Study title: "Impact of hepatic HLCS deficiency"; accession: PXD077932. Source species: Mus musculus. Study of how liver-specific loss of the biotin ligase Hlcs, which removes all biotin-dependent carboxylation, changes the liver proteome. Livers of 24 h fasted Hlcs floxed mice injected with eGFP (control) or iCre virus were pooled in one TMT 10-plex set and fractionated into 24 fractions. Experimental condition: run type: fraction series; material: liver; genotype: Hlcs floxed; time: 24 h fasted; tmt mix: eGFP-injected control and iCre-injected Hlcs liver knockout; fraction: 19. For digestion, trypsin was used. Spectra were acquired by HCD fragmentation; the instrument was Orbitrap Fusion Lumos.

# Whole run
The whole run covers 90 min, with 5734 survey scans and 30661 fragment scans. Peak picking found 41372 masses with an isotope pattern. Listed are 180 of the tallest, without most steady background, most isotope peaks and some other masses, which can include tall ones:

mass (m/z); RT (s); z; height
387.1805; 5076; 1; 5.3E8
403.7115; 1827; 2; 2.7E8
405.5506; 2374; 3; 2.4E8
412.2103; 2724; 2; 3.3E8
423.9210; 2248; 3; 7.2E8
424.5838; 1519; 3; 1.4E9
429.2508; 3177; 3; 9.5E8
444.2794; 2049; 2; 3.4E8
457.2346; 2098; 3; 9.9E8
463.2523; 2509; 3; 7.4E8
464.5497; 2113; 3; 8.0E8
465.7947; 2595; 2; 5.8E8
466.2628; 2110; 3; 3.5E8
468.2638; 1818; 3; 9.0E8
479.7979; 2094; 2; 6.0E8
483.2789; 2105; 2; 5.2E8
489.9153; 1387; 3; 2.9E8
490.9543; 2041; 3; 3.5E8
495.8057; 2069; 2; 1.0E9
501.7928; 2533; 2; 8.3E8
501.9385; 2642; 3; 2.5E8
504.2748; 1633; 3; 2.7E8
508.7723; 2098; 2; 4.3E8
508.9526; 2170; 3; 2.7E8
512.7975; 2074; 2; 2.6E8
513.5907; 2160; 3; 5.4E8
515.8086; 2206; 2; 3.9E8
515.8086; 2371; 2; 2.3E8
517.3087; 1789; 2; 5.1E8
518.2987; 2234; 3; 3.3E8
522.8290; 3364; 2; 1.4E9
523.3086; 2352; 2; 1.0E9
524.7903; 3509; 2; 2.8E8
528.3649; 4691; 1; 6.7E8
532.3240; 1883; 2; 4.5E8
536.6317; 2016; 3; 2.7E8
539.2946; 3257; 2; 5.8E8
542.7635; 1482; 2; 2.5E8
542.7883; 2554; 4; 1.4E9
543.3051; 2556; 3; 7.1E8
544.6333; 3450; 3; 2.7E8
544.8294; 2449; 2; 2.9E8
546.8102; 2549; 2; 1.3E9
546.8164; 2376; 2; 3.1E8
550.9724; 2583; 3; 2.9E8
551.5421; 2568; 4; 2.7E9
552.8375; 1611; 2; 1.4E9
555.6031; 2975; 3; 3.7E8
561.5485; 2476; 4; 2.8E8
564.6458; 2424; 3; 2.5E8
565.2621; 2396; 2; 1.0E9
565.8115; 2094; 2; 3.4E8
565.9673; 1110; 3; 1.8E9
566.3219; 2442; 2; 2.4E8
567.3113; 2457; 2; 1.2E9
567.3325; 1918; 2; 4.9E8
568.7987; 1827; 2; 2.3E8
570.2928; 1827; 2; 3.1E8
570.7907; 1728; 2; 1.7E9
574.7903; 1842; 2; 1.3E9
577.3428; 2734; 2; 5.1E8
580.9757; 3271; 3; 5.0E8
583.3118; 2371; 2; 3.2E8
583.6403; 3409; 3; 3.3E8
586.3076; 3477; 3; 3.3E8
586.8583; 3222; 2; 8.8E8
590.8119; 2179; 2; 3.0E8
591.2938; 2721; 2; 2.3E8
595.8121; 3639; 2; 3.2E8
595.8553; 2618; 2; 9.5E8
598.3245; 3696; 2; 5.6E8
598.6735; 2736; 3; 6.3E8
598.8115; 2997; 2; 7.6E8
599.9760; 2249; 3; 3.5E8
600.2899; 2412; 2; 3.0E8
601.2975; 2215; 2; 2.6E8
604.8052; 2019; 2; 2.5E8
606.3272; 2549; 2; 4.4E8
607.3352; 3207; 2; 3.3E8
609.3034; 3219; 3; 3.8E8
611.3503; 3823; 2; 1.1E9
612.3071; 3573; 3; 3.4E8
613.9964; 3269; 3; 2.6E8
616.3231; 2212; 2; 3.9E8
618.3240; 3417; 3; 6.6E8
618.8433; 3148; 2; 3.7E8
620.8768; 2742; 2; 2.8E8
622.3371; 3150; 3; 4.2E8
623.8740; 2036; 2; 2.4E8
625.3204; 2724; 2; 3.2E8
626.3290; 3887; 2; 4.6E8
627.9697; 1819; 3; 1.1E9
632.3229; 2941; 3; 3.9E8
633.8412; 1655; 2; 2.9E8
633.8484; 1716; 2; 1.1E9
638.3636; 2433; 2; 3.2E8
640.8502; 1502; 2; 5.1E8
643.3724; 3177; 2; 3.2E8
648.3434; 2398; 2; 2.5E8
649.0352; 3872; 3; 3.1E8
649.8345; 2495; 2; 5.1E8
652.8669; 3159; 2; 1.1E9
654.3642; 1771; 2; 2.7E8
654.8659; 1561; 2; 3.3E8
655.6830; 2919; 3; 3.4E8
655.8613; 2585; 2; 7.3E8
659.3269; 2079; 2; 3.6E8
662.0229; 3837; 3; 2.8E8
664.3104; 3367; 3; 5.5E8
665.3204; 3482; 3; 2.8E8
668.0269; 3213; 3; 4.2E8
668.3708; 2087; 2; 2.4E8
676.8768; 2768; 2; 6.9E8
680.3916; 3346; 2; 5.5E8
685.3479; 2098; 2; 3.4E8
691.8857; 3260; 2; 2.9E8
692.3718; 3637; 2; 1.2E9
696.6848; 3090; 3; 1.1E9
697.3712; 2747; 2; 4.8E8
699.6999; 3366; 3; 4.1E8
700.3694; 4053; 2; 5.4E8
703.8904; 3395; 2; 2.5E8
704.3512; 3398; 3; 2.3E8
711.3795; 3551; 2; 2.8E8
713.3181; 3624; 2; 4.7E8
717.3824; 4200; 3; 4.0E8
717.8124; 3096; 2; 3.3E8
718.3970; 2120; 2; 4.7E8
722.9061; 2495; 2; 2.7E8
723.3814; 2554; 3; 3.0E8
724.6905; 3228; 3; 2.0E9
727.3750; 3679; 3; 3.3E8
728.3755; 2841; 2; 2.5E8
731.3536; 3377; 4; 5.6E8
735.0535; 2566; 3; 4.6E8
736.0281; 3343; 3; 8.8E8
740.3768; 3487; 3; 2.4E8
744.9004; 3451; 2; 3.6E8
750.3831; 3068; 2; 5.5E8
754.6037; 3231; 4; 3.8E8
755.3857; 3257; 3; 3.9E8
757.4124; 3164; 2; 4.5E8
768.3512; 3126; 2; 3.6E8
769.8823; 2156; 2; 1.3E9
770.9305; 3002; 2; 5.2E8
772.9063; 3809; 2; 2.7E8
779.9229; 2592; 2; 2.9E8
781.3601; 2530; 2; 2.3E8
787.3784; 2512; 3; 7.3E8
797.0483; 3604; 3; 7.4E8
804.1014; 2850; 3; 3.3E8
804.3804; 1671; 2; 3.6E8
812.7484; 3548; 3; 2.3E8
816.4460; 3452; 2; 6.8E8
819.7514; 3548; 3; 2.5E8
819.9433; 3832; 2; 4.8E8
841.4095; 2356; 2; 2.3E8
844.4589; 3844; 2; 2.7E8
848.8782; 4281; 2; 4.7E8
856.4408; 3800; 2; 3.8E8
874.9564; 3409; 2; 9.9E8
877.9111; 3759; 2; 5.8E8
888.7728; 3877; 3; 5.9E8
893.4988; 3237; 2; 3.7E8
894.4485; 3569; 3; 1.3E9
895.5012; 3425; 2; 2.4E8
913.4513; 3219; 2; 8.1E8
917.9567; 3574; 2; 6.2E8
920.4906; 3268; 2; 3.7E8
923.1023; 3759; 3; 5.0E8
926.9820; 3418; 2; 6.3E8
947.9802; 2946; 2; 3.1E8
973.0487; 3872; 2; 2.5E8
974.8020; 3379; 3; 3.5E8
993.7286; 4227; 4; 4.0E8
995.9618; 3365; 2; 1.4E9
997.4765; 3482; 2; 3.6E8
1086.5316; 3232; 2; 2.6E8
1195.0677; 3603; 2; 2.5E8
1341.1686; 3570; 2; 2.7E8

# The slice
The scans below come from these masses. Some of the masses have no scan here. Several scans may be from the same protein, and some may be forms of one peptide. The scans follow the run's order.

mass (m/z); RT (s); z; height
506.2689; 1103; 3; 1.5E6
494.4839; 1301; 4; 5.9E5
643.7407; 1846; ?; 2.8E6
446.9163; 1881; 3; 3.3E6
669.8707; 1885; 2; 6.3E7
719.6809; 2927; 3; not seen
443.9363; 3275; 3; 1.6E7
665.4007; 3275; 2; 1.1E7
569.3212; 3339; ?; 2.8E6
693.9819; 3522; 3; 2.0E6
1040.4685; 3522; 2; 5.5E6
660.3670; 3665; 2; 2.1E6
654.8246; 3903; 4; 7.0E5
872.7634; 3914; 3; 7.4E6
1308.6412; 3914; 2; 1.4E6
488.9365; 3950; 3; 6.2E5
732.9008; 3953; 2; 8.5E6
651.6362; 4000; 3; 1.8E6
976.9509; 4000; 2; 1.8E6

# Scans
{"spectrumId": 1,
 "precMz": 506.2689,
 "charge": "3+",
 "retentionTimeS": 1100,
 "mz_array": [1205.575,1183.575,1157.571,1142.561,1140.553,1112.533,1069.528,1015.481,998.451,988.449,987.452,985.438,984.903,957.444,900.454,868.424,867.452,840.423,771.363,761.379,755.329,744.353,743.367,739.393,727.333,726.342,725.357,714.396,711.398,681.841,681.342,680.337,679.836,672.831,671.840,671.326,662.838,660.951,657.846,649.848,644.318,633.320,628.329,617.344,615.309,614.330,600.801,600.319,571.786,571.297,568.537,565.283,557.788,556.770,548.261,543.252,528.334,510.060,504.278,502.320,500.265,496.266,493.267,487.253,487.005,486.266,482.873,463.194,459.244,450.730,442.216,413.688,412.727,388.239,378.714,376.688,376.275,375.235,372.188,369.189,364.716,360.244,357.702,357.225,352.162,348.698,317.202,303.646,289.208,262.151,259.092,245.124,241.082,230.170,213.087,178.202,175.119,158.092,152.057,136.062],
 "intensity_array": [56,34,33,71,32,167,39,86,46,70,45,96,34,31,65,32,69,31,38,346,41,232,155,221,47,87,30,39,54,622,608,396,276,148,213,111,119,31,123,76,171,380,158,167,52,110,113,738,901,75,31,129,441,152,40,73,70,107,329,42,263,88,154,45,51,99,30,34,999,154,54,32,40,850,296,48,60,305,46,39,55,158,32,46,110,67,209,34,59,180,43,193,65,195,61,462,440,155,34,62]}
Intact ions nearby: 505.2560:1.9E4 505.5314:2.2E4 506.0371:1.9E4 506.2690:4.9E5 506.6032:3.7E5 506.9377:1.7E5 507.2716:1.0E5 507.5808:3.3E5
Top candidate: [+229.1629]-SAPDRQEEISR (99%)
Source protein: Protein argonaute-1 (Ago1, Q8CJG1) (or a close relative)
Labelled peaks:
* 459.244 = y7^2+
* 571.786 = b8^2+
* 388.239 = b2
* 600.319 = b4
* 175.119 = y1
* 633.320 = y5
* 761.379 = y6
* 504.278 = y4
* 375.235 = y3
* 378.714 = b5^2+
* 500.265 = parent-H2O^3+
* 744.353 = y6-NH3
* 739.393 = b5-NH3
* 671.840 = b10^2+
* 317.202 = b1
* 230.170 = tag ion
* 245.124 = y2-NH3
* 262.151 = y2
* 1112.533 = y9-NH3
* 628.329 = b9^2+
* 360.244 = a2
* 743.367 = y6-H2O
* 158.092 = y1-NH3
* 450.730 = y7-NH3^2+
* 556.770 = y9-NH3^2+
* 565.283 = y9^2+
* 662.838 = b10-H2O^2+
* 600.801 = y10^2+
* 486.266 = y4-H2O
* 1015.481 = y8-NH3
* 543.252 = int. RQEE
* 1142.561 = b8
* 867.452 = b6-NH3
* 241.082 = int. EE-H2O
* 900.454 = y7-NH3
* 213.087 = int. PD
* 289.208 = a1
* 615.309 = y5-H2O
* 372.188 = y6-H2O^2+
* 357.225 = y3-H2O
* 487.253 = y4-NH3
* 259.092 = int. EE
* 755.329 = int. PDRQEE
* 369.189 = int. PDR
* 1183.575 = y10-NH3

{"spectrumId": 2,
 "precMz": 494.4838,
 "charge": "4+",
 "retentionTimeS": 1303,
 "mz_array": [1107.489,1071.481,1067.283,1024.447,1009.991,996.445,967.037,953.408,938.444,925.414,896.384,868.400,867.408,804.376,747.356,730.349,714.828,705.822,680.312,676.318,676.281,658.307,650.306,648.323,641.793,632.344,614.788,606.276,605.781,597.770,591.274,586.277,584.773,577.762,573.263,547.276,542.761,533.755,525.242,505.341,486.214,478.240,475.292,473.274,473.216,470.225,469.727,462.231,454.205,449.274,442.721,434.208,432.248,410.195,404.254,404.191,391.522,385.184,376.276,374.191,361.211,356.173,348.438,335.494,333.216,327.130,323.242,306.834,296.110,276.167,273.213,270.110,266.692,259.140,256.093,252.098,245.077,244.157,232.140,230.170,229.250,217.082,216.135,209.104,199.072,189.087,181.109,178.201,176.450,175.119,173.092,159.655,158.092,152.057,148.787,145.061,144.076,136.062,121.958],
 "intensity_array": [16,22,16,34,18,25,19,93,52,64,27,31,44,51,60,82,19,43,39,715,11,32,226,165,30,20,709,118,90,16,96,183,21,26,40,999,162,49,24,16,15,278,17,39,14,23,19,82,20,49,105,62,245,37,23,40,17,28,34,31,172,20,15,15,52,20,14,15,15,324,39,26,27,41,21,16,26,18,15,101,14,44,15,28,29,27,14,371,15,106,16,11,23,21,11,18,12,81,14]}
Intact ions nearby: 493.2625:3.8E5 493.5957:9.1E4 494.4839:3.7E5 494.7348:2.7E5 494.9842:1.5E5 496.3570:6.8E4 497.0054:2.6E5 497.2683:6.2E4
Top candidate: [+229.1629]-MADEAGSEAHREGETR (99%)
Source protein: Fibrinogen alpha chain (Fga, E9PV24)
Labelled peaks:
* 547.276 = b3
* 676.318 = b4
* 276.167 = y2
* 478.240 = y8^2+
* 432.248 = b2
* 650.306 = y12^2+
* 586.277 = y10^2+
* 361.211 = b1
* 648.323 = a4
* 542.761 = y9^2+
* 606.276 = y11-NH3^2+
* 175.119 = y1
* 442.721 = y7^2+
* 230.170 = tag ion
* 591.274 = y5
* 730.349 = y6-NH3
* 462.231 = y4
* 434.208 = y7-NH3^2+
* 747.356 = b5
* 333.216 = a1
* 938.444 = y8-NH3
* 804.376 = b6
* 533.755 = y9-H2O^2+
* 867.408 = y7-NH3
* 217.082 = int. SE
* 705.822 = y13-H2O^2+
* 259.140 = y2-NH3
* 573.263 = y5-H2O
* 410.195 = y11^3+
* 658.307 = b4-H2O
* 374.191 = y6^2+
* 641.793 = y12-NH3^2+
* 199.072 = int. SE-H2O
* 209.104 = int. AH
* 189.087 = int. SE-CO
* 245.077 = int. DE
* 577.762 = y10-NH3^2+
* 158.092 = y1-NH3
* 404.254 = a2
* 470.225 = y8-NH3^2+ M+1
* 469.727 = y8-NH3^2+
* 714.828 = y13^2+
* 145.061 = int. GS
* 181.109 = int. AH-CO

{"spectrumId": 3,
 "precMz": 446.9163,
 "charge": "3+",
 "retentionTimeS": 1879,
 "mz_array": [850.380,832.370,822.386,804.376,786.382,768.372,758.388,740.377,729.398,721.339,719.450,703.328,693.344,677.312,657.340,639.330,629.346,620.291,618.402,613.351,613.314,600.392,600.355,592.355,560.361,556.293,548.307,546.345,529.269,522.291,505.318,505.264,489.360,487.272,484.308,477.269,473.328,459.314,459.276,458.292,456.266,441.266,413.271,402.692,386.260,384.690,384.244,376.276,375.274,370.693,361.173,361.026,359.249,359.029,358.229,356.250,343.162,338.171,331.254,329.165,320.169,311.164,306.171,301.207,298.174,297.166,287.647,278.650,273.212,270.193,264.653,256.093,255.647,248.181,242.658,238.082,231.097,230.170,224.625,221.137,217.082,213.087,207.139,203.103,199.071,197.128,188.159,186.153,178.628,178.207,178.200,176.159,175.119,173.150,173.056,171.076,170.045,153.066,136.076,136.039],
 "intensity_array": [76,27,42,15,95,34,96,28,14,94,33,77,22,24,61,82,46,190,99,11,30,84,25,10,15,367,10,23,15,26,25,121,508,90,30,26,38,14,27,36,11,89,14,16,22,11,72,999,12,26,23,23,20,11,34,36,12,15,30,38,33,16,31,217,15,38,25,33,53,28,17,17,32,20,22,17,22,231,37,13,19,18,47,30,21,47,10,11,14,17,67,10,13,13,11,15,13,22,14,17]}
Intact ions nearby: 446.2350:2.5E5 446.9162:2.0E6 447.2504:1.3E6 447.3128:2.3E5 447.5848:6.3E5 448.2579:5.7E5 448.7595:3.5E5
Top candidate: [+229.1629]-AM[+15.9949]GDTEIK[+229.1629] (99%)
Source protein: Coatomer subunit beta' (Copb2, O55029)
Labelled peaks:
* 376.276 = y1
* 489.360 = y2
* 556.293 = b4-CH4SO
* 230.170 = tag ion
* 301.207 = b1
* 620.291 = b4
* 505.264 = b3
* 618.402 = y3
* 786.382 = b6-CH4SO
* 721.339 = b5
* 441.266 = b3-CH4SO
* 600.392 = y3-H2O
* 703.328 = b5-H2O
* 850.380 = b6
* 384.244 = b2-CH4SO
* 657.340 = b5-CH4SO
* 273.212 = a1
* 822.386 = a6
* 719.450 = y4
* 203.103 = int. TE-CO
* 832.370 = b6-H2O
* 477.269 = a3
* 693.344 = a5
* 231.097 = int. TE
* 199.071 = int. DT-H2O
* 359.249 = y1-NH3
* 217.082 = int. DT
* 213.087 = int. TE-H2O
* 173.056 = int. GD

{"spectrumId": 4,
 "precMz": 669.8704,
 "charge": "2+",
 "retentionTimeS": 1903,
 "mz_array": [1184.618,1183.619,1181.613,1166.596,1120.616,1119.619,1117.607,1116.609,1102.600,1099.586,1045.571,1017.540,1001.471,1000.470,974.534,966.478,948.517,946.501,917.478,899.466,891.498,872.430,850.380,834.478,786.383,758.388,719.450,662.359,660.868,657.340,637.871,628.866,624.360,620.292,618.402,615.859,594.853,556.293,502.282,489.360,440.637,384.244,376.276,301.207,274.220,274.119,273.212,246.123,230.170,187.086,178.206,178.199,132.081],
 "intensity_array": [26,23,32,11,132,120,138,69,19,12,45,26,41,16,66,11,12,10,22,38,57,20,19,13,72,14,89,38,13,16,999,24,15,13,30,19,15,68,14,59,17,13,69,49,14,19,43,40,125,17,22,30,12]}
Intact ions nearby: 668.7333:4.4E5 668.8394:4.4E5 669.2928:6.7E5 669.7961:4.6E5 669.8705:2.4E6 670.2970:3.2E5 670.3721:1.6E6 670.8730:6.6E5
The same neutral mass as scan 3, at another charge and at about the same time. The peaks in common include that scan's b1, b4, b6, y1, y2, y3 and y4.
Top candidate: [+229.1629]-AM[+15.9949]GDTEIK[+229.1629] (99%)
Source protein: Coatomer subunit beta' (Copb2, O55029)
Labelled peaks:
* 637.871 = parent-CH4SO^2+
* 230.170 = tag ion
* 719.450 = y4
* 786.383 = b6-CH4SO
* 376.276 = y1
* 556.293 = b4-CH4SO
* 974.534 = y7-CH4SO
* 489.360 = y2
* 891.498 = y6
* 301.207 = b1
* 273.212 = a1
* 899.466 = b7-CH4SO
* 618.402 = y3
* 850.380 = b6
* 657.340 = b5-CH4SO
* 660.868 = parent-H2O^2+
* 620.292 = b4
* 384.244 = b2-CH4SO
* 834.478 = y5

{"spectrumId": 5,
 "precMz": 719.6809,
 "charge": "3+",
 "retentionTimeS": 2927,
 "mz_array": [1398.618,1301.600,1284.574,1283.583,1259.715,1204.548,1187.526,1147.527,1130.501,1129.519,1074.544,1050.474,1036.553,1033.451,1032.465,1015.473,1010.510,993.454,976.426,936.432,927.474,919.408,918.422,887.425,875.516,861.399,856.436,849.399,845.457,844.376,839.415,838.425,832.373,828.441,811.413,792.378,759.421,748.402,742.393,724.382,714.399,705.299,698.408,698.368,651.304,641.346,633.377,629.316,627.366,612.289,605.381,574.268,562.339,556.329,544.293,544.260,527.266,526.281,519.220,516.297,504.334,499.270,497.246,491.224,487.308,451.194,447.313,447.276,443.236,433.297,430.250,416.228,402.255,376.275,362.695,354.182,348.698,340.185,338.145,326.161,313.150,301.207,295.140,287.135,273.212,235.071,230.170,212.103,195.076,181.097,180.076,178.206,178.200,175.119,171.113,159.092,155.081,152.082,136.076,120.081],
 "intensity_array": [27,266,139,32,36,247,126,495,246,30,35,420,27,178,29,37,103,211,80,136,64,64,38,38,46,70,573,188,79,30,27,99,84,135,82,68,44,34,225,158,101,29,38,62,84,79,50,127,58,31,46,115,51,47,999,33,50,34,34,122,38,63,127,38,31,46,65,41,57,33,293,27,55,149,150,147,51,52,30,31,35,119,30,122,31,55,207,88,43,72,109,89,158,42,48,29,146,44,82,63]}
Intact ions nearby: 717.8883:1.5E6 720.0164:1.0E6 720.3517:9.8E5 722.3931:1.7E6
Top candidate: [+229.1629]-AENPTNPGPGGSGYWRPGN (99%)
Source protein: Fibrinogen alpha chain (Fga, E9PV24)
Labelled peaks:
* 544.293 = b3
* 856.436 = b6
* 1147.527 = y11
* 1050.474 = y10
* 430.250 = b2
* 1301.600 = y13
* 1204.548 = y12
* 1130.501 = y11-NH3
* 742.393 = b5
* 993.454 = y9
* 230.170 = tag ion
* 849.399 = y7
* 1033.451 = y10-NH3
* 724.382 = b5-H2O
* 155.081 = int. PG
* 1284.574 = y13-NH3
* 936.432 = y8
* 828.441 = a6
* 629.316 = y5
* 1187.526 = y12-NH3
* 287.135 = y3
* 516.297 = a3
* 301.207 = b1
* 574.268 = y11^2+
* 1010.510 = b8
* 714.399 = a5
* 838.425 = b6-H2O
* 212.103 = int. NP
* 651.304 = y13^2+
* 832.373 = y7-NH3
* 136.076 = Imm-Y
* 976.426 = y9-NH3
* 641.346 = b4
* 792.378 = y6
* 919.408 = y8-NH3
* 443.236 = y4
* 402.255 = a2
* 527.266 = b3-NH3
* 918.422 = y8-H2O
* 313.150 = int. NPT
* 519.220 = int. PGGSGY
* 526.281 = b3-H2O
* 1283.583 = y13-H2O
* 612.289 = y5-NH3
* 273.212 = a1
* 295.140 = int. NPT-H2O
* 1129.519 = y11-H2O
* 159.092 = Imm-W
* 1032.465 = y10-H2O
* 839.415 = b6-NH3
* 1398.618 = y14-NH3

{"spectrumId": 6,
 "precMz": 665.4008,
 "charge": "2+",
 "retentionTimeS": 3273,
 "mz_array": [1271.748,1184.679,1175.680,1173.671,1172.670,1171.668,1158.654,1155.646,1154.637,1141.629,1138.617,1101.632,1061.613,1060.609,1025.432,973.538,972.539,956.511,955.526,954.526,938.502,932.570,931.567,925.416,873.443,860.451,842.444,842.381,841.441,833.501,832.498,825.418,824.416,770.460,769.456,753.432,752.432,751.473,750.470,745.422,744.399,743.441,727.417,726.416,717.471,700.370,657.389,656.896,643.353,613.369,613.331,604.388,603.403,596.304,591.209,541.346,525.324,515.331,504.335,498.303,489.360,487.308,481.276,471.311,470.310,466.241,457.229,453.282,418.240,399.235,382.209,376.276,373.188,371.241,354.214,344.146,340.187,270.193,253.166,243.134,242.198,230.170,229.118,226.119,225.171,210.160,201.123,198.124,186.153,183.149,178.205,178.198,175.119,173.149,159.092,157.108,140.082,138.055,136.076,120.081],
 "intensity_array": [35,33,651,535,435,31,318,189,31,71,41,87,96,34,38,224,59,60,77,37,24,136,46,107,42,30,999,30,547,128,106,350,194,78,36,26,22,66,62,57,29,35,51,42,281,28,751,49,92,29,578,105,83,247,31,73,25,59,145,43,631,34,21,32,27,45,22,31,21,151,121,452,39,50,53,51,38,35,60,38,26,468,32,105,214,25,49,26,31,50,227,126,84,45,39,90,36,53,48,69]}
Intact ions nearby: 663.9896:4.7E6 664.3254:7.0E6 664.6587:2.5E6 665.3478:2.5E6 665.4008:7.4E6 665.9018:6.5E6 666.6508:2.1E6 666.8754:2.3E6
Top candidate: RLEVDIDIK[+229.1629] (99%)
Source protein: Fibrinogen alpha chain (Fga, E9PV24)
Labelled peaks:
* 489.360 = y2
* 613.331 = b5
* 841.441 = b7
* 230.170 = tag ion
* 376.276 = y1
* 717.471 = y4
* 596.304 = b5-NH3
* 824.416 = b7-NH3
* 399.235 = b3
* 382.209 = b3-NH3
* 832.498 = y5
* 604.388 = y3
* 253.166 = b2-NH3
* 344.146 = int. EVD
* 371.241 = a3
* 931.567 = y6
* 498.303 = b4
* 726.416 = b6
* 954.526 = b8
* 270.193 = b2
* 1060.609 = y7
* 470.310 = a4
* 242.198 = a2
* 457.229 = int. LEVD
* 481.276 = b4-NH3

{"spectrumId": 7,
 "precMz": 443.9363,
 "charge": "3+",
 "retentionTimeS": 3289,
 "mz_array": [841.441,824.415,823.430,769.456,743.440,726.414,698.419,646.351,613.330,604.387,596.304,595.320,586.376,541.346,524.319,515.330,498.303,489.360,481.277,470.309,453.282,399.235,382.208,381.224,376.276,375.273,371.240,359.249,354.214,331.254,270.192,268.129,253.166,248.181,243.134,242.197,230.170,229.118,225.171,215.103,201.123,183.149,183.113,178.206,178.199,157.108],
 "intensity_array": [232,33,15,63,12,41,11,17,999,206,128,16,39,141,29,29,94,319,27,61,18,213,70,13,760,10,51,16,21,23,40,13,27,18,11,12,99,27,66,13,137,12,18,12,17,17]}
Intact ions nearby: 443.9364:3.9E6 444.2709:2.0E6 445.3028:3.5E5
Same neutral mass as scan 6, at another charge and at about the same time. Recurring here: that scan's b3, b4, b5, b6, b7, y1, y2 and y3.
Top candidate: RLEVDIDIK[+229.1629] (99%)
Source protein: Fibrinogen alpha chain (Fga, E9PV24)
Labelled peaks:
* 613.330 = b5
* 376.276 = y1
* 489.360 = y2
* 841.441 = b7
* 399.235 = b3
* 604.387 = y3
* 201.123 = int. EV-CO
* 596.304 = b5-NH3
* 230.170 = tag ion
* 498.303 = b4
* 382.208 = b3-NH3
* 470.309 = a4
* 371.240 = a3
* 726.414 = b6
* 270.192 = b2
* 586.376 = y3-H2O
* 824.415 = b7-NH3
* 253.166 = b2-NH3
* 229.118 = int. EV
* 481.277 = b4-NH3
* 595.320 = b5-H2O
* 359.249 = y1-NH3
* 823.430 = b7-H2O
* 215.103 = int. VD
* 381.224 = b3-H2O
* 242.197 = a2
* 243.134 = int. LE
* 698.419 = a6

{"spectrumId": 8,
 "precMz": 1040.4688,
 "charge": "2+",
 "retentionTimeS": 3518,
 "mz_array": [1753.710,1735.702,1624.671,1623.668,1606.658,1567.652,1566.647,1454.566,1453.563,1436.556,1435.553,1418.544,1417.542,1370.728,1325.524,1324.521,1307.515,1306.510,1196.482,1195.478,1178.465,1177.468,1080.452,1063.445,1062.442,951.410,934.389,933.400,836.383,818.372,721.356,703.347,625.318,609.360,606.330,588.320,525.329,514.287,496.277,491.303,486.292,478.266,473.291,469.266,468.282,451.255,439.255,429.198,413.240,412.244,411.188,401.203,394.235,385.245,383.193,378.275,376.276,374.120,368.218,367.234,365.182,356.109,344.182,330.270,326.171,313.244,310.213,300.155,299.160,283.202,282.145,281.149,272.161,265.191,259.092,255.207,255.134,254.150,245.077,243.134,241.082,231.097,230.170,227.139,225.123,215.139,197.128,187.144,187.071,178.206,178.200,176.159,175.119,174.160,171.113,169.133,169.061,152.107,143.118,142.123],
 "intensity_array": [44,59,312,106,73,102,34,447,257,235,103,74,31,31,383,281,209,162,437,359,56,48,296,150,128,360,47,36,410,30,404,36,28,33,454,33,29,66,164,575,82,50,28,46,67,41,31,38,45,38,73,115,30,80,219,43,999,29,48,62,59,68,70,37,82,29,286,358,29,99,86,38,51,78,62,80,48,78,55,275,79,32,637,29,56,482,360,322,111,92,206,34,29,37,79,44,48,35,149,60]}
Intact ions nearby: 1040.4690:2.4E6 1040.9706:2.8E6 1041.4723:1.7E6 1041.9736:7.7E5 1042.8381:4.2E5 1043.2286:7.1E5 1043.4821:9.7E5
Top candidate: LTLEGLEEDEDDDDDK[+229.1629] (99%)
Source protein: Glycerophosphocholine phosphodiesterase GPCPD1 (Gpcpd1, Q8C0L9)
Labelled peaks:
* 376.276 = y1
* 230.170 = tag ion
* 491.303 = y2
* 215.139 = b2
* 606.330 = y3
* 1454.566 = y10 M+1
* 1196.482 = y8 M+1
* 836.383 = y5
* 721.356 = y4
* 1325.524 = y9 M+1
* 197.128 = b2-H2O
* 951.410 = y6
* 1195.478 = y8
* 300.155 = int. LEG
* 187.144 = a2
* 1080.452 = y7
* 310.213 = b3-H2O
* 1324.521 = y9
* 243.134 = int. LE
* 1453.563 = y10
* 1307.515 = y9-H2O M+1
* 496.277 = b5-H2O
* 1306.510 = y9-H2O
* 1063.445 = y7-H2O M+1
* 143.118 = int. GL-CO
* 1062.442 = y7-H2O
* 401.203 = int. TLEG
* 187.071 = int. EG
* 1623.668 = y12
* 1435.553 = y10-H2O
* 282.145 = int. LEG-H2O
* 486.292 = a5
* 326.171 = int. TLE-H2O
* 171.113 = int. GL
* 241.082 = int. EE-H2O
* 344.182 = int. TLE
* 356.109 = int. EED-H2O
* 514.287 = b5
* 259.092 = int. EE
* 1178.465 = y8-H2O M+1
* 225.123 = int. LE-H2O
* 245.077 = int. ED
* 1177.468 = y8-H2O
* 169.061 = int. EG-H2O
* 934.389 = y6-NH3
* 413.240 = int. LEGL
* 429.198 = int. EGLE
* 703.347 = y4-H2O
* 933.400 = y14^2+
* 1566.647 = y11
* 609.360 = b6-H2O
* 588.320 = y3-H2O
* 231.097 = int. EE-CO
* 439.255 = b4-H2O
* 818.372 = y5-H2O
* 374.120 = int. EED
* 473.291 = y2-H2O

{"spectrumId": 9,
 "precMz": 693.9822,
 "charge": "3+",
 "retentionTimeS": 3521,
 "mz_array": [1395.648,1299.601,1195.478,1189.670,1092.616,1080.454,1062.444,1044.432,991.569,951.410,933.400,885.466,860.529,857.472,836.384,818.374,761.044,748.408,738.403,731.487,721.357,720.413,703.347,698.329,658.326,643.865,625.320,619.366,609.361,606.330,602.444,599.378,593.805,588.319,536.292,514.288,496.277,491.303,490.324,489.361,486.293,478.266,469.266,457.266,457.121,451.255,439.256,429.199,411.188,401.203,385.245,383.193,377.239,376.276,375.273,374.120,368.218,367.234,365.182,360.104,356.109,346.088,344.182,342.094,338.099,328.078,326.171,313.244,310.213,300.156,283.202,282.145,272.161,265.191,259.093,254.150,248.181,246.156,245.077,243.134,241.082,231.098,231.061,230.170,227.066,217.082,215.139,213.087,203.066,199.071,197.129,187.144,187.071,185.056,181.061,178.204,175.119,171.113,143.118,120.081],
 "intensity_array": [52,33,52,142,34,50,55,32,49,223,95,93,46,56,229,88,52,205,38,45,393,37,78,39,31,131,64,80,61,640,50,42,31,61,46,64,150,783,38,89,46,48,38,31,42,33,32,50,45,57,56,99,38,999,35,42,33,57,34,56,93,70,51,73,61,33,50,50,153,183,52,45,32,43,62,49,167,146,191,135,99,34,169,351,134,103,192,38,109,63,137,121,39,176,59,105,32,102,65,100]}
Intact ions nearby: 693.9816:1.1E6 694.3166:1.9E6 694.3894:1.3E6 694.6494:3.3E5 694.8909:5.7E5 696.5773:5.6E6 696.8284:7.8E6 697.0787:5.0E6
Same neutral mass as scan 8, in a different charge state and at about the same time. The peaks in common include scan 8's y2, y3, y4, y5, y6, y7, y8 and y14^2+.
Top candidate: LTLEGLEEDEDDDDDK[+229.1629] (99%)
Source protein: Glycerophosphocholine phosphodiesterase GPCPD1 (Gpcpd1, Q8C0L9)
Labelled peaks:
* 376.276 = y1
* 491.303 = y2
* 606.330 = y3
* 721.357 = y4
* 230.170 = tag ion
* 836.384 = y5
* 951.410 = y6
* 215.139 = b2
* 245.077 = int. ED
* 300.156 = int. LEG
* 231.061 = int. DD
* 310.213 = b3-H2O
* 496.277 = b5-H2O
* 246.156 = y2^2+
* 197.129 = b2-H2O
* 243.134 = int. LE
* 227.066 = int. ED-H2O
* 187.144 = a2
* 203.066 = int. DD-CO
* 217.082 = int. ED-CO
* 171.113 = int. GL
* 241.082 = int. EE-H2O
* 933.400 = y14^2+
* 356.109 = int. EED-H2O
* 818.374 = y5-H2O
* 703.347 = y4-H2O
* 342.094 = int. DED-H2O
* 346.088 = int. DDD
* 143.118 = int. GL-CO
* 514.288 = b5
* 259.093 = int. EE
* 609.361 = b6-H2O
* 588.319 = y3-H2O
* 401.203 = int. TLEG
* 360.104 = int. DED
* 1062.444 = y7-H2O
* 1195.478 = y8
* 344.182 = int. TLE
* 429.199 = int. EGLE
* 326.171 = int. TLE-H2O
* 1080.454 = y7
* 486.293 = a5
* 282.145 = int. LEG-H2O
* 374.120 = int. EED
* 187.071 = int. EG
* 738.403 = b7-H2O
* 231.098 = int. EE-CO
* 439.256 = b4-H2O
* 457.266 = b4

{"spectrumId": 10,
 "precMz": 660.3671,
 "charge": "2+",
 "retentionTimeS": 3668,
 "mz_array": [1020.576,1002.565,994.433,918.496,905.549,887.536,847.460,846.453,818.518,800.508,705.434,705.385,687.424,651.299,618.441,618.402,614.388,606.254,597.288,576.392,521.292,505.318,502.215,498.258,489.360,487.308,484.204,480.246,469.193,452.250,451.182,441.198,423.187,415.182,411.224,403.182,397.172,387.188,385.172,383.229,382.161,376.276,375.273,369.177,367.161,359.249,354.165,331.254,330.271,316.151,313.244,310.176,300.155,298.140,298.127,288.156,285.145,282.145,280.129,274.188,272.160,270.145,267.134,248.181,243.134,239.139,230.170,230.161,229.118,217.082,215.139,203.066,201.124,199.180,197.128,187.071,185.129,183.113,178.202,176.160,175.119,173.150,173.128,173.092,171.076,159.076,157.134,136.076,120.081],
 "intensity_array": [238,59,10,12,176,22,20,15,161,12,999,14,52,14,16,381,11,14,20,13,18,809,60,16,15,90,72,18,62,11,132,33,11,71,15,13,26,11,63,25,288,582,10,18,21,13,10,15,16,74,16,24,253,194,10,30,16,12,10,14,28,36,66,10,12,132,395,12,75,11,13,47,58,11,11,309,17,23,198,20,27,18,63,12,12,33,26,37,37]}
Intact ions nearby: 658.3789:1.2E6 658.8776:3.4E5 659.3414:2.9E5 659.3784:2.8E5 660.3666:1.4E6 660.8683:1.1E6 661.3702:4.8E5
Top candidate: ALDDSIESIK[+229.1629] (75%)
Labelled peaks:
* 705.434 = y4
* 376.276 = y1
* 230.170 = tag ion
* 300.155 = b3
* 1020.576 = y7
* 298.140 = int. DSI-H2O
* 905.549 = y6
* 818.518 = y5
* 229.118 = int. LD
* 316.151 = int. DSI
* 484.204 = b5-H2O
* 415.182 = b4
* 173.128 = int. SI-CO
* 502.215 = b5
* 1002.565 = y7-H2O
* 201.124 = int. SI
* 687.424 = y4-H2O
* 203.066 = int. DS
* 272.160 = a3
* 397.172 = b4-H2O
* 157.134 = a2
* 183.113 = int. SI-H2O
* 887.536 = y6-H2O
* 597.288 = b6-H2O
* 185.129 = b2
* 489.360 = y2
* 359.249 = y1-NH3
* 215.139 = int. IE-CO
* 576.392 = y3
* 243.134 = int. IE
* 282.145 = b3-H2O
* 800.508 = y5-H2O
* 387.188 = a4
* 217.082 = int. ES

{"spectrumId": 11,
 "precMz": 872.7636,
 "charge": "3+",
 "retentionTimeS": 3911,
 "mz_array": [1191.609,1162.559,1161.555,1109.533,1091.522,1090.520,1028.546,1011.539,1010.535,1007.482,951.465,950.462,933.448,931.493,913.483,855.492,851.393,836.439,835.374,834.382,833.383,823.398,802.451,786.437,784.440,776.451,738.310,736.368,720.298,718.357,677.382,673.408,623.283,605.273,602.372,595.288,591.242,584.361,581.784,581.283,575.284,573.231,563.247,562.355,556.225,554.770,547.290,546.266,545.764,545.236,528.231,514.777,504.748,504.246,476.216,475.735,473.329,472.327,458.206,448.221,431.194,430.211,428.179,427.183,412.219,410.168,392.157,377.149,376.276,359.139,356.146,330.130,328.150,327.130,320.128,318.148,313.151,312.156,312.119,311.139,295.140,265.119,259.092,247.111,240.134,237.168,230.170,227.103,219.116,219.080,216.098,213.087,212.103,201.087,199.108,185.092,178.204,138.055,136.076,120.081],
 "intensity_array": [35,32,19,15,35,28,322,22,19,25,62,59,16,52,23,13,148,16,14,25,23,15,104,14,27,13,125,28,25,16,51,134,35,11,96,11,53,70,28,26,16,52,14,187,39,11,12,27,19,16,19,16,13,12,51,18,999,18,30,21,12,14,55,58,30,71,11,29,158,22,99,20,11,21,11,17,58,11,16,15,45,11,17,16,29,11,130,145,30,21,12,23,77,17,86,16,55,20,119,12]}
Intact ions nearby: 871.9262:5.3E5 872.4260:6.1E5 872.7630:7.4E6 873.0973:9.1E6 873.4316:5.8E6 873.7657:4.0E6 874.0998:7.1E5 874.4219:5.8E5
Top candidate: DPNTYFIVGTAM[+15.9949]VYPEEAEPK[+229.1629] (99%)
Source protein: DNA damage-binding protein 1 (Ddb1, Q3U1J4)
Labelled peaks:
* 473.329 = y2
* 1028.546 = y7
* 376.276 = y1
* 851.393 = b7
* 227.103 = int. PE
* 673.408 = y4
* 230.170 = tag ion
* 738.310 = b6
* 136.076 = Imm-Y
* 802.451 = y5
* 356.146 = int. PEE
* 602.372 = y3
* 199.108 = int. PE-CO
* 212.103 = int. PN
* 410.168 = b4-H2O
* 584.361 = y3-H2O
* 951.465 = b8 M+1
* 950.462 = b8
* 427.183 = int. PEEA
* 313.151 = int. PNT
* 428.179 = b4
* 591.242 = b5
* 573.231 = b5-H2O
* 931.493 = y6
* 476.216 = int. PNTY
* 295.140 = int. PNT-H2O
* 556.225 = int. PEEAE
* 623.283 = int. PNTYF
* 1191.609 = y8
* 1091.522 = b10-H2O M+1
* 219.116 = int. M[+15.9949]V-CO
* 377.149 = int. GTAM[+15.9949]
* 1090.520 = b10-H2O
* 736.368 = int. PNTYFI
* 784.440 = y5-H2O
* 1007.482 = b9
* 720.298 = b6-H2O
* 833.383 = b7-H2O
* 213.087 = b2
* 913.483 = y6-H2O
* 1011.539 = y7-H2O M+1
* 219.080 = int. AM[+15.9949]
* 327.130 = b3
* 330.130 = int. EEA
* 1010.535 = y7-H2O
* 1161.555 = b11-H2O
* 318.148 = int. AM[+15.9949]V
* 201.087 = int. EA
* 259.092 = int. EE
* 247.111 = int. M[+15.9949]V
* 514.777 = y7^2+
* 312.119 = int. EEA-H2O
* 185.092 = a2
* 823.398 = a7
* 311.139 = int. YF
* 563.247 = a5
* 120.081 = Imm-F
* 216.098 = int. NT
* 265.119 = int. TY
* 237.168 = y2^2+
* 320.128 = int. TAM[+15.9949]

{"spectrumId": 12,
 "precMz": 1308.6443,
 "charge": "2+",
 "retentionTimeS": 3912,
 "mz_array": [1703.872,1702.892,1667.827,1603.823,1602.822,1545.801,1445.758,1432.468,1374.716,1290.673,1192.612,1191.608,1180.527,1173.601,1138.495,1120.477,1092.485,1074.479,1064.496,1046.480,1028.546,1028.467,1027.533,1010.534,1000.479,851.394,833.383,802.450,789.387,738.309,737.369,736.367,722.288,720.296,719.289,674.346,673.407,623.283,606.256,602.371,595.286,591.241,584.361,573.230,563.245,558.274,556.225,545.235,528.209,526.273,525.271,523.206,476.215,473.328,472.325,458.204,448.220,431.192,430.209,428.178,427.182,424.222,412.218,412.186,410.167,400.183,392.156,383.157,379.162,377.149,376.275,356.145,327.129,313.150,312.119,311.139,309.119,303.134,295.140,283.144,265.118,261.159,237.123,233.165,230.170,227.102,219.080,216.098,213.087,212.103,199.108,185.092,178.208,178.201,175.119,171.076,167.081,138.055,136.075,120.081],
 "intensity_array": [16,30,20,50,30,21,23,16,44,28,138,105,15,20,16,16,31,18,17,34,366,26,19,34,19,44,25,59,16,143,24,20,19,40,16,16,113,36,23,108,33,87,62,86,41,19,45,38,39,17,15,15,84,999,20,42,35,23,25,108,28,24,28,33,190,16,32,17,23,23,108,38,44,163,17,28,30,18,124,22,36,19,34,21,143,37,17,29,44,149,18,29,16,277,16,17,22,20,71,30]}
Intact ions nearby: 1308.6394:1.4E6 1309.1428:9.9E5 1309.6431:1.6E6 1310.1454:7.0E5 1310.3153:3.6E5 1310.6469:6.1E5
The same neutral mass as scan 11, in a different charge state and at about the same time. Shared peaks include that scan's b7, y1, y2, y3, y4, y5, y7 and y8.
Top candidate: DPNTYFIVGTAM[+15.9949]VYPEEAEPK[+229.1629] (99%)
Source protein: DNA damage-binding protein 1 (Ddb1, Q3U1J4)
Labelled peaks:
* 473.328 = y2
* 1028.546 = y7
* 410.167 = b4-H2O
* 313.150 = int. PNT
* 212.103 = int. PN
* 230.170 = tag ion
* 738.309 = b6
* 1192.612 = y8 M+1
* 295.140 = int. PNT-H2O
* 673.407 = y4
* 428.178 = b4
* 376.275 = y1
* 602.371 = y3
* 1191.608 = y8
* 591.241 = b5
* 573.230 = b5-H2O
* 476.215 = int. PNTY
* 136.075 = Imm-Y
* 584.361 = y3-H2O
* 802.450 = y5
* 1603.823 = y13-CH4SO M+1
* 556.225 = int. PEEAE
* 213.087 = b2
* 851.394 = b7
* 327.129 = b3
* 563.245 = a5
* 720.296 = b6-H2O
* 356.145 = int. PEE
* 227.102 = int. PE
* 265.118 = int. TY
* 623.283 = int. PNTYF
* 237.123 = int. TY-CO
* 1010.534 = y7-H2O
* 412.186 = int. TYF
* 309.119 = b3-H2O
* 120.081 = Imm-F
* 1602.822 = y13-CH4SO
* 216.098 = int. NT
* 185.092 = a2
* 311.139 = int. YF
* 1290.673 = y9
* 427.182 = int. PEEA
* 833.383 = b7-H2O
* 424.222 = int. YFI
* 379.162 = int. NTY
* 377.149 = int. GTAM[+15.9949]
* 283.144 = int. YF-CO
* 233.165 = int. FI-CO
* 1545.801 = y12-CH4SO
* 1173.601 = y8-H2O
* 736.367 = int. PNTYFI
* 261.159 = int. FI
* 199.108 = int. PE-CO
* 219.080 = int. AM[+15.9949]
* 400.183 = a4
* 525.271 = int. TYFI

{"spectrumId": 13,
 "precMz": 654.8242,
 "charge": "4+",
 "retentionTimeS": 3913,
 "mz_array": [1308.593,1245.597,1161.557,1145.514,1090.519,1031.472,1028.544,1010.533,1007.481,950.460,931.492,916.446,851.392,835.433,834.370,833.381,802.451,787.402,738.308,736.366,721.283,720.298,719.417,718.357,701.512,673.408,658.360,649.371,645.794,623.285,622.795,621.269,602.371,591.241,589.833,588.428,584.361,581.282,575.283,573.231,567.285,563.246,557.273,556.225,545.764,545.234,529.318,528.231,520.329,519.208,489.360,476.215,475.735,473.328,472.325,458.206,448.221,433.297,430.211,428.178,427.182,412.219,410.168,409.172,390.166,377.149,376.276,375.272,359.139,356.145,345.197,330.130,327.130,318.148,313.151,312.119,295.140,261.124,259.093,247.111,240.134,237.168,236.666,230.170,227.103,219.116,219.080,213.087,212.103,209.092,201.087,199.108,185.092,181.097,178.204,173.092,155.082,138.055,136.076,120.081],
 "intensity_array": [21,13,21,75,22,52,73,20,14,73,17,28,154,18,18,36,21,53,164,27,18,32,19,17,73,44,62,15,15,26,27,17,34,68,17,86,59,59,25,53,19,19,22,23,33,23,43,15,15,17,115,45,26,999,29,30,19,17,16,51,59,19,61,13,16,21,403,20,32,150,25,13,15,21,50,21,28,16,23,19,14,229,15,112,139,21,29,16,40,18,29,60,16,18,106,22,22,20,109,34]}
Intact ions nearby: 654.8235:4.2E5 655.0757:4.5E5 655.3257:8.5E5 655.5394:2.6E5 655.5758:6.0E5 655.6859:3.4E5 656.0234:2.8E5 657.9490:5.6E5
The same neutral mass as scan 11, at another charge and at about the same time. Shared peaks include scan 11's y1, y2, y2^2+, y3, y4, y5, y6 and y7.
Top candidate: DPNTYFIVGTAM[+15.9949]VYPEEAEPK[+229.1629] (99%)
Source protein: DNA damage-binding protein 1 (Ddb1, Q3U1J4)
Labelled peaks:
* 473.328 = y2
* 376.276 = y1
* 237.168 = y2^2+
* 738.308 = b6
* 851.392 = b7
* 356.145 = int. PEE
* 227.103 = int. PE
* 230.170 = tag ion
* 136.076 = Imm-Y
* 950.460 = b8
* 1028.544 = y7
* 591.241 = b5
* 410.168 = b4-H2O
* 199.108 = int. PE-CO
* 584.361 = y3-H2O
* 427.182 = int. PEEA
* 573.231 = b5-H2O
* 428.178 = b4
* 313.151 = int. PNT
* 476.215 = int. PNTY
* 673.408 = y4
* 212.103 = int. PN
* 833.381 = b7-H2O
* 602.371 = y3
* 120.081 = Imm-F
* 720.298 = b6-H2O
* 201.087 = int. EA
* 219.080 = int. AM[+15.9949]
* 295.140 = int. PNT-H2O
* 736.366 = int. PNTYFI
* 623.285 = int. PNTYF
* 259.093 = int. EE
* 556.225 = int. PEEAE
* 173.092 = int. TA
* 1090.519 = b10-H2O
* 155.082 = int. TA-H2O
* 802.451 = y5
* 377.149 = int. GTAM[+15.9949]
* 1161.557 = b11-H2O
* 318.148 = int. AM[+15.9949]V
* 312.119 = int. EEA-H2O
* 1308.593 = b12-H2O
* 219.116 = int. M[+15.9949]V-CO
* 1010.533 = y7-H2O
* 247.111 = int. M[+15.9949]V
* 563.246 = a5
* 721.283 = b6-NH3
* 834.370 = b7-NH3
* 209.092 = int. PE-H2O
* 519.208 = int. YPEE
* 931.492 = y6
* 261.124 = int. YP
* 185.092 = a2
* 390.166 = int. YPE
* 213.087 = b2
* 327.130 = b3
* 1007.481 = b9
* 330.130 = int. EEA

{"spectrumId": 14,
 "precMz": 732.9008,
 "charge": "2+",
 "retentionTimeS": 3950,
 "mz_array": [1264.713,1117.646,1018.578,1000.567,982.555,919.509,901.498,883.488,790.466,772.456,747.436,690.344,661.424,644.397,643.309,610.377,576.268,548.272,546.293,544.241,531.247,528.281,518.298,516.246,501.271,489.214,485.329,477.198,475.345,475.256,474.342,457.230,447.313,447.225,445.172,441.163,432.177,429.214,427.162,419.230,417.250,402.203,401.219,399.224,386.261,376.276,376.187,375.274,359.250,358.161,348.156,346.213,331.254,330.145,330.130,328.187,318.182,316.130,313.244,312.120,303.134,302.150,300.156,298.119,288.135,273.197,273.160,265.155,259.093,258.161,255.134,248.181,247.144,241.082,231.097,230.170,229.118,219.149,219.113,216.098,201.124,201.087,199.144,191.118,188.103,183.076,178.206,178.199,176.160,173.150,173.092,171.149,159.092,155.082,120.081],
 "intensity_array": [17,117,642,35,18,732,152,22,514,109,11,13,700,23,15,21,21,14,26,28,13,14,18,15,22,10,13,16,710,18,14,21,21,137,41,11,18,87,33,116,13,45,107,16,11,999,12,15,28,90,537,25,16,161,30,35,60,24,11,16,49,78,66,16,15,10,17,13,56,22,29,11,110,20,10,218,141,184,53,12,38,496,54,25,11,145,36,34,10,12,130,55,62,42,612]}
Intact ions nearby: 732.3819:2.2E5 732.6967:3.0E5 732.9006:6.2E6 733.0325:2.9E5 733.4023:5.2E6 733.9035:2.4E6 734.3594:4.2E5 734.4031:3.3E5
Top candidate: EAFVVEEWVK[+229.1629] (99%)
Source protein: Coatomer subunit beta' (Copb2, O55029)
Labelled peaks:
* 376.276 = y1
* 919.509 = y5
* 475.345 = y2
* 661.424 = y3
* 1018.578 = y6
* 120.081 = Imm-F
* 348.156 = b3
* 790.466 = y4
* 201.087 = b2
* 230.170 = tag ion
* 219.149 = int. FV-CO
* 330.145 = b3-H2O
* 901.498 = y5-H2O
* 183.076 = b2-H2O
* 229.118 = int. VE
* 447.225 = b4
* 173.092 = a2
* 1117.646 = y7
* 419.230 = a4
* 247.144 = int. FV
* 772.456 = y4-H2O
* 358.161 = int. VEE
* 429.214 = b4-H2O
* 159.092 = Imm-W
* 318.182 = int. AFV
* 259.093 = int. EE
* 171.149 = int. VV-CO
* 199.144 = int. VV
* 219.113 = int. AF
* 445.172 = int. EEW
* 201.124 = int. VE-CO
* 1000.567 = y6-H2O
* 328.187 = int. VVE
* 427.162 = int. EEW-H2O
* 359.250 = y1-NH3
* 544.241 = int. VEEW
* 546.293 = b5
* 346.213 = int. FVV
* 191.118 = int. AF-CO
* 316.130 = int. EW
* 644.397 = y3-NH3
* 457.230 = int. VVEE
* 241.082 = int. EE-H2O
* 475.256 = int. FVVE
* 518.298 = a5
* 1264.713 = y8
* 298.119 = int. EW-H2O
* 288.135 = int. EW-CO
* 528.281 = b5-H2O
* 417.250 = int. AFVV
* 231.097 = int. EE-CO

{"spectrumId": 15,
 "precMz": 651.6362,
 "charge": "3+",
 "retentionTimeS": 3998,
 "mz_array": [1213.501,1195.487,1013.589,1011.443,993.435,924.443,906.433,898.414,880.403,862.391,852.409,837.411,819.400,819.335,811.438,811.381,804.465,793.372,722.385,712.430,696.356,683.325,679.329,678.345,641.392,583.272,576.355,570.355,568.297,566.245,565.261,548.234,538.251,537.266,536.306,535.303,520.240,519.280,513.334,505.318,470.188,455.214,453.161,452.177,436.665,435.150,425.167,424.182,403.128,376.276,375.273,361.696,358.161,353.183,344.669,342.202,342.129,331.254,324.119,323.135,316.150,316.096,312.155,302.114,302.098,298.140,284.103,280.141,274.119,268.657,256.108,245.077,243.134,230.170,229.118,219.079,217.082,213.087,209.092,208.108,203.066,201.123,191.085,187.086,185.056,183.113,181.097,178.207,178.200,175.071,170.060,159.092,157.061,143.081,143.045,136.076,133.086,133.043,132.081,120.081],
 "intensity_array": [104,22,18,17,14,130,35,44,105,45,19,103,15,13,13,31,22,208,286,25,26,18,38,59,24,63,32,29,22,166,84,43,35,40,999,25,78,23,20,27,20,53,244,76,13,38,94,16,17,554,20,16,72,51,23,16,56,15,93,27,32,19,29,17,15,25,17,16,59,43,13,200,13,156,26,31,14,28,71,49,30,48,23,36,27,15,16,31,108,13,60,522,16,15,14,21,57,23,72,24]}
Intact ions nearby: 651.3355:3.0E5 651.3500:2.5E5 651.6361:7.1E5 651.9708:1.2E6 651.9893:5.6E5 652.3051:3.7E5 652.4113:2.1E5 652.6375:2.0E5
Top candidate: QPDELLDSMSDWC[+57.0215]K[+229.1629] (99%)
Source protein: Oligoribonuclease, mitochondrial (Rexo2, Q9D8S4)
Labelled peaks:
* 536.306 = y2
* 376.276 = y1
* 159.092 = Imm-W
* 722.385 = y3
* 453.161 = b4-NH3
* 793.372 = b7-H2O
* 245.077 = int. DE
* 566.245 = b5-NH3
* 230.170 = tag ion
* 924.443 = y5
* 880.403 = b8-H2O
* 1213.501 = b11-H2O
* 837.411 = y4
* 324.119 = b3-NH3
* 565.261 = b5-H2O
* 452.177 = b4-H2O
* 358.161 = int. DEL
* 209.092 = b2-NH3
* 583.272 = b5
* 678.345 = b6-H2O
* 274.119 = int. DW-CO
* 342.129 = int. PDE
* 455.214 = int. PDEL
* 353.183 = y3-NH3^2+
* 208.108 = b2-H2O
* 201.123 = int. LD-CO
* 898.414 = b8
* 268.657 = y2^2+
* 679.329 = b6-NH3
* 906.433 = y5-H2O
* 316.150 = int. LDS
* 219.079 = int. SM
* 811.381 = b7
* 203.066 = int. DS
* 213.087 = int. PD
* 185.056 = int. DS-H2O
* 323.135 = b3-H2O
* 229.118 = int. LD
* 696.356 = b6
* 298.140 = int. LDS-H2O
* 133.043 = Imm-C(cam)
* 191.085 = int. SM-CO
* 519.280 = y2-NH3
* 568.297 = int. PDELL
* 470.188 = b4
* 683.325 = int. PDELLD
* 1011.443 = b9-H2O
* 302.114 = int. DW
* 361.696 = y3^2+
* 342.202 = int. LLD
* 819.400 = y4-H2O
* 217.082 = int. DE-CO
* 175.071 = int. DS-CO
* 243.134 = int. EL

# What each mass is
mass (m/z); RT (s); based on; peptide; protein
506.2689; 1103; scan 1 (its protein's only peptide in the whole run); [+229.1629]-SAPDRQEEISR; Ago1 (or a close relative) (rests on one peptide)
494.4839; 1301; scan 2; [+229.1629]-MADEAGSEAHREGETR; Fga
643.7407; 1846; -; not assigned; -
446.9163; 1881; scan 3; [+229.1629]-AM[+15.9949]GDTEIK[+229.1629]; Copb2
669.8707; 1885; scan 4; [+229.1629]-AM[+15.9949]GDTEIK[+229.1629]; Copb2
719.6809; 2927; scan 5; [+229.1629]-AENPTNPGPGGSGYWRPGN; Fga
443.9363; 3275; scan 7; RLEVDIDIK[+229.1629]; Fga
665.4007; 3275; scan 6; RLEVDIDIK[+229.1629]; Fga
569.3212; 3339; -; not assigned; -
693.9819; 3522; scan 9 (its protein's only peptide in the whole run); LTLEGLEEDEDDDDDK[+229.1629]; Gpcpd1 (rests on one peptide)
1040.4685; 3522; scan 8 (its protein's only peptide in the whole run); LTLEGLEEDEDDDDDK[+229.1629]; Gpcpd1 (rests on one peptide)
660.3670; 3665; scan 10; ALDDSIESIK[+229.1629] (uncertain); -
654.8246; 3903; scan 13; DPNTYFIVGTAM[+15.9949]VYPEEAEPK[+229.1629]; Ddb1
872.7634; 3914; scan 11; DPNTYFIVGTAM[+15.9949]VYPEEAEPK[+229.1629]; Ddb1
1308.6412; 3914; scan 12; DPNTYFIVGTAM[+15.9949]VYPEEAEPK[+229.1629]; Ddb1
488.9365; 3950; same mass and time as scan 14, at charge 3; EAFVVEEWVK[+229.1629]; Copb2
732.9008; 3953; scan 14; EAFVVEEWVK[+229.1629]; Copb2
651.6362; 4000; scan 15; QPDELLDSMSDWC[+57.0215]K[+229.1629]; Rexo2
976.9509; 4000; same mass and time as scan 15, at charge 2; QPDELLDSMSDWC[+57.0215]K[+229.1629]; Rexo2

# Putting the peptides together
- Scans 2, 5, 6 and 7: 3 peptides of Fibrinogen alpha chain (Fga, E9PV24). These scans cover residues 169-177, 296-314 and 525-540 of its 789 residues.
- Scans 3, 4 and 14: 2 peptides of Coatomer subunit beta' (Copb2, O55029). These scans cover residues 329-336 and 803-812 of its 905 residues.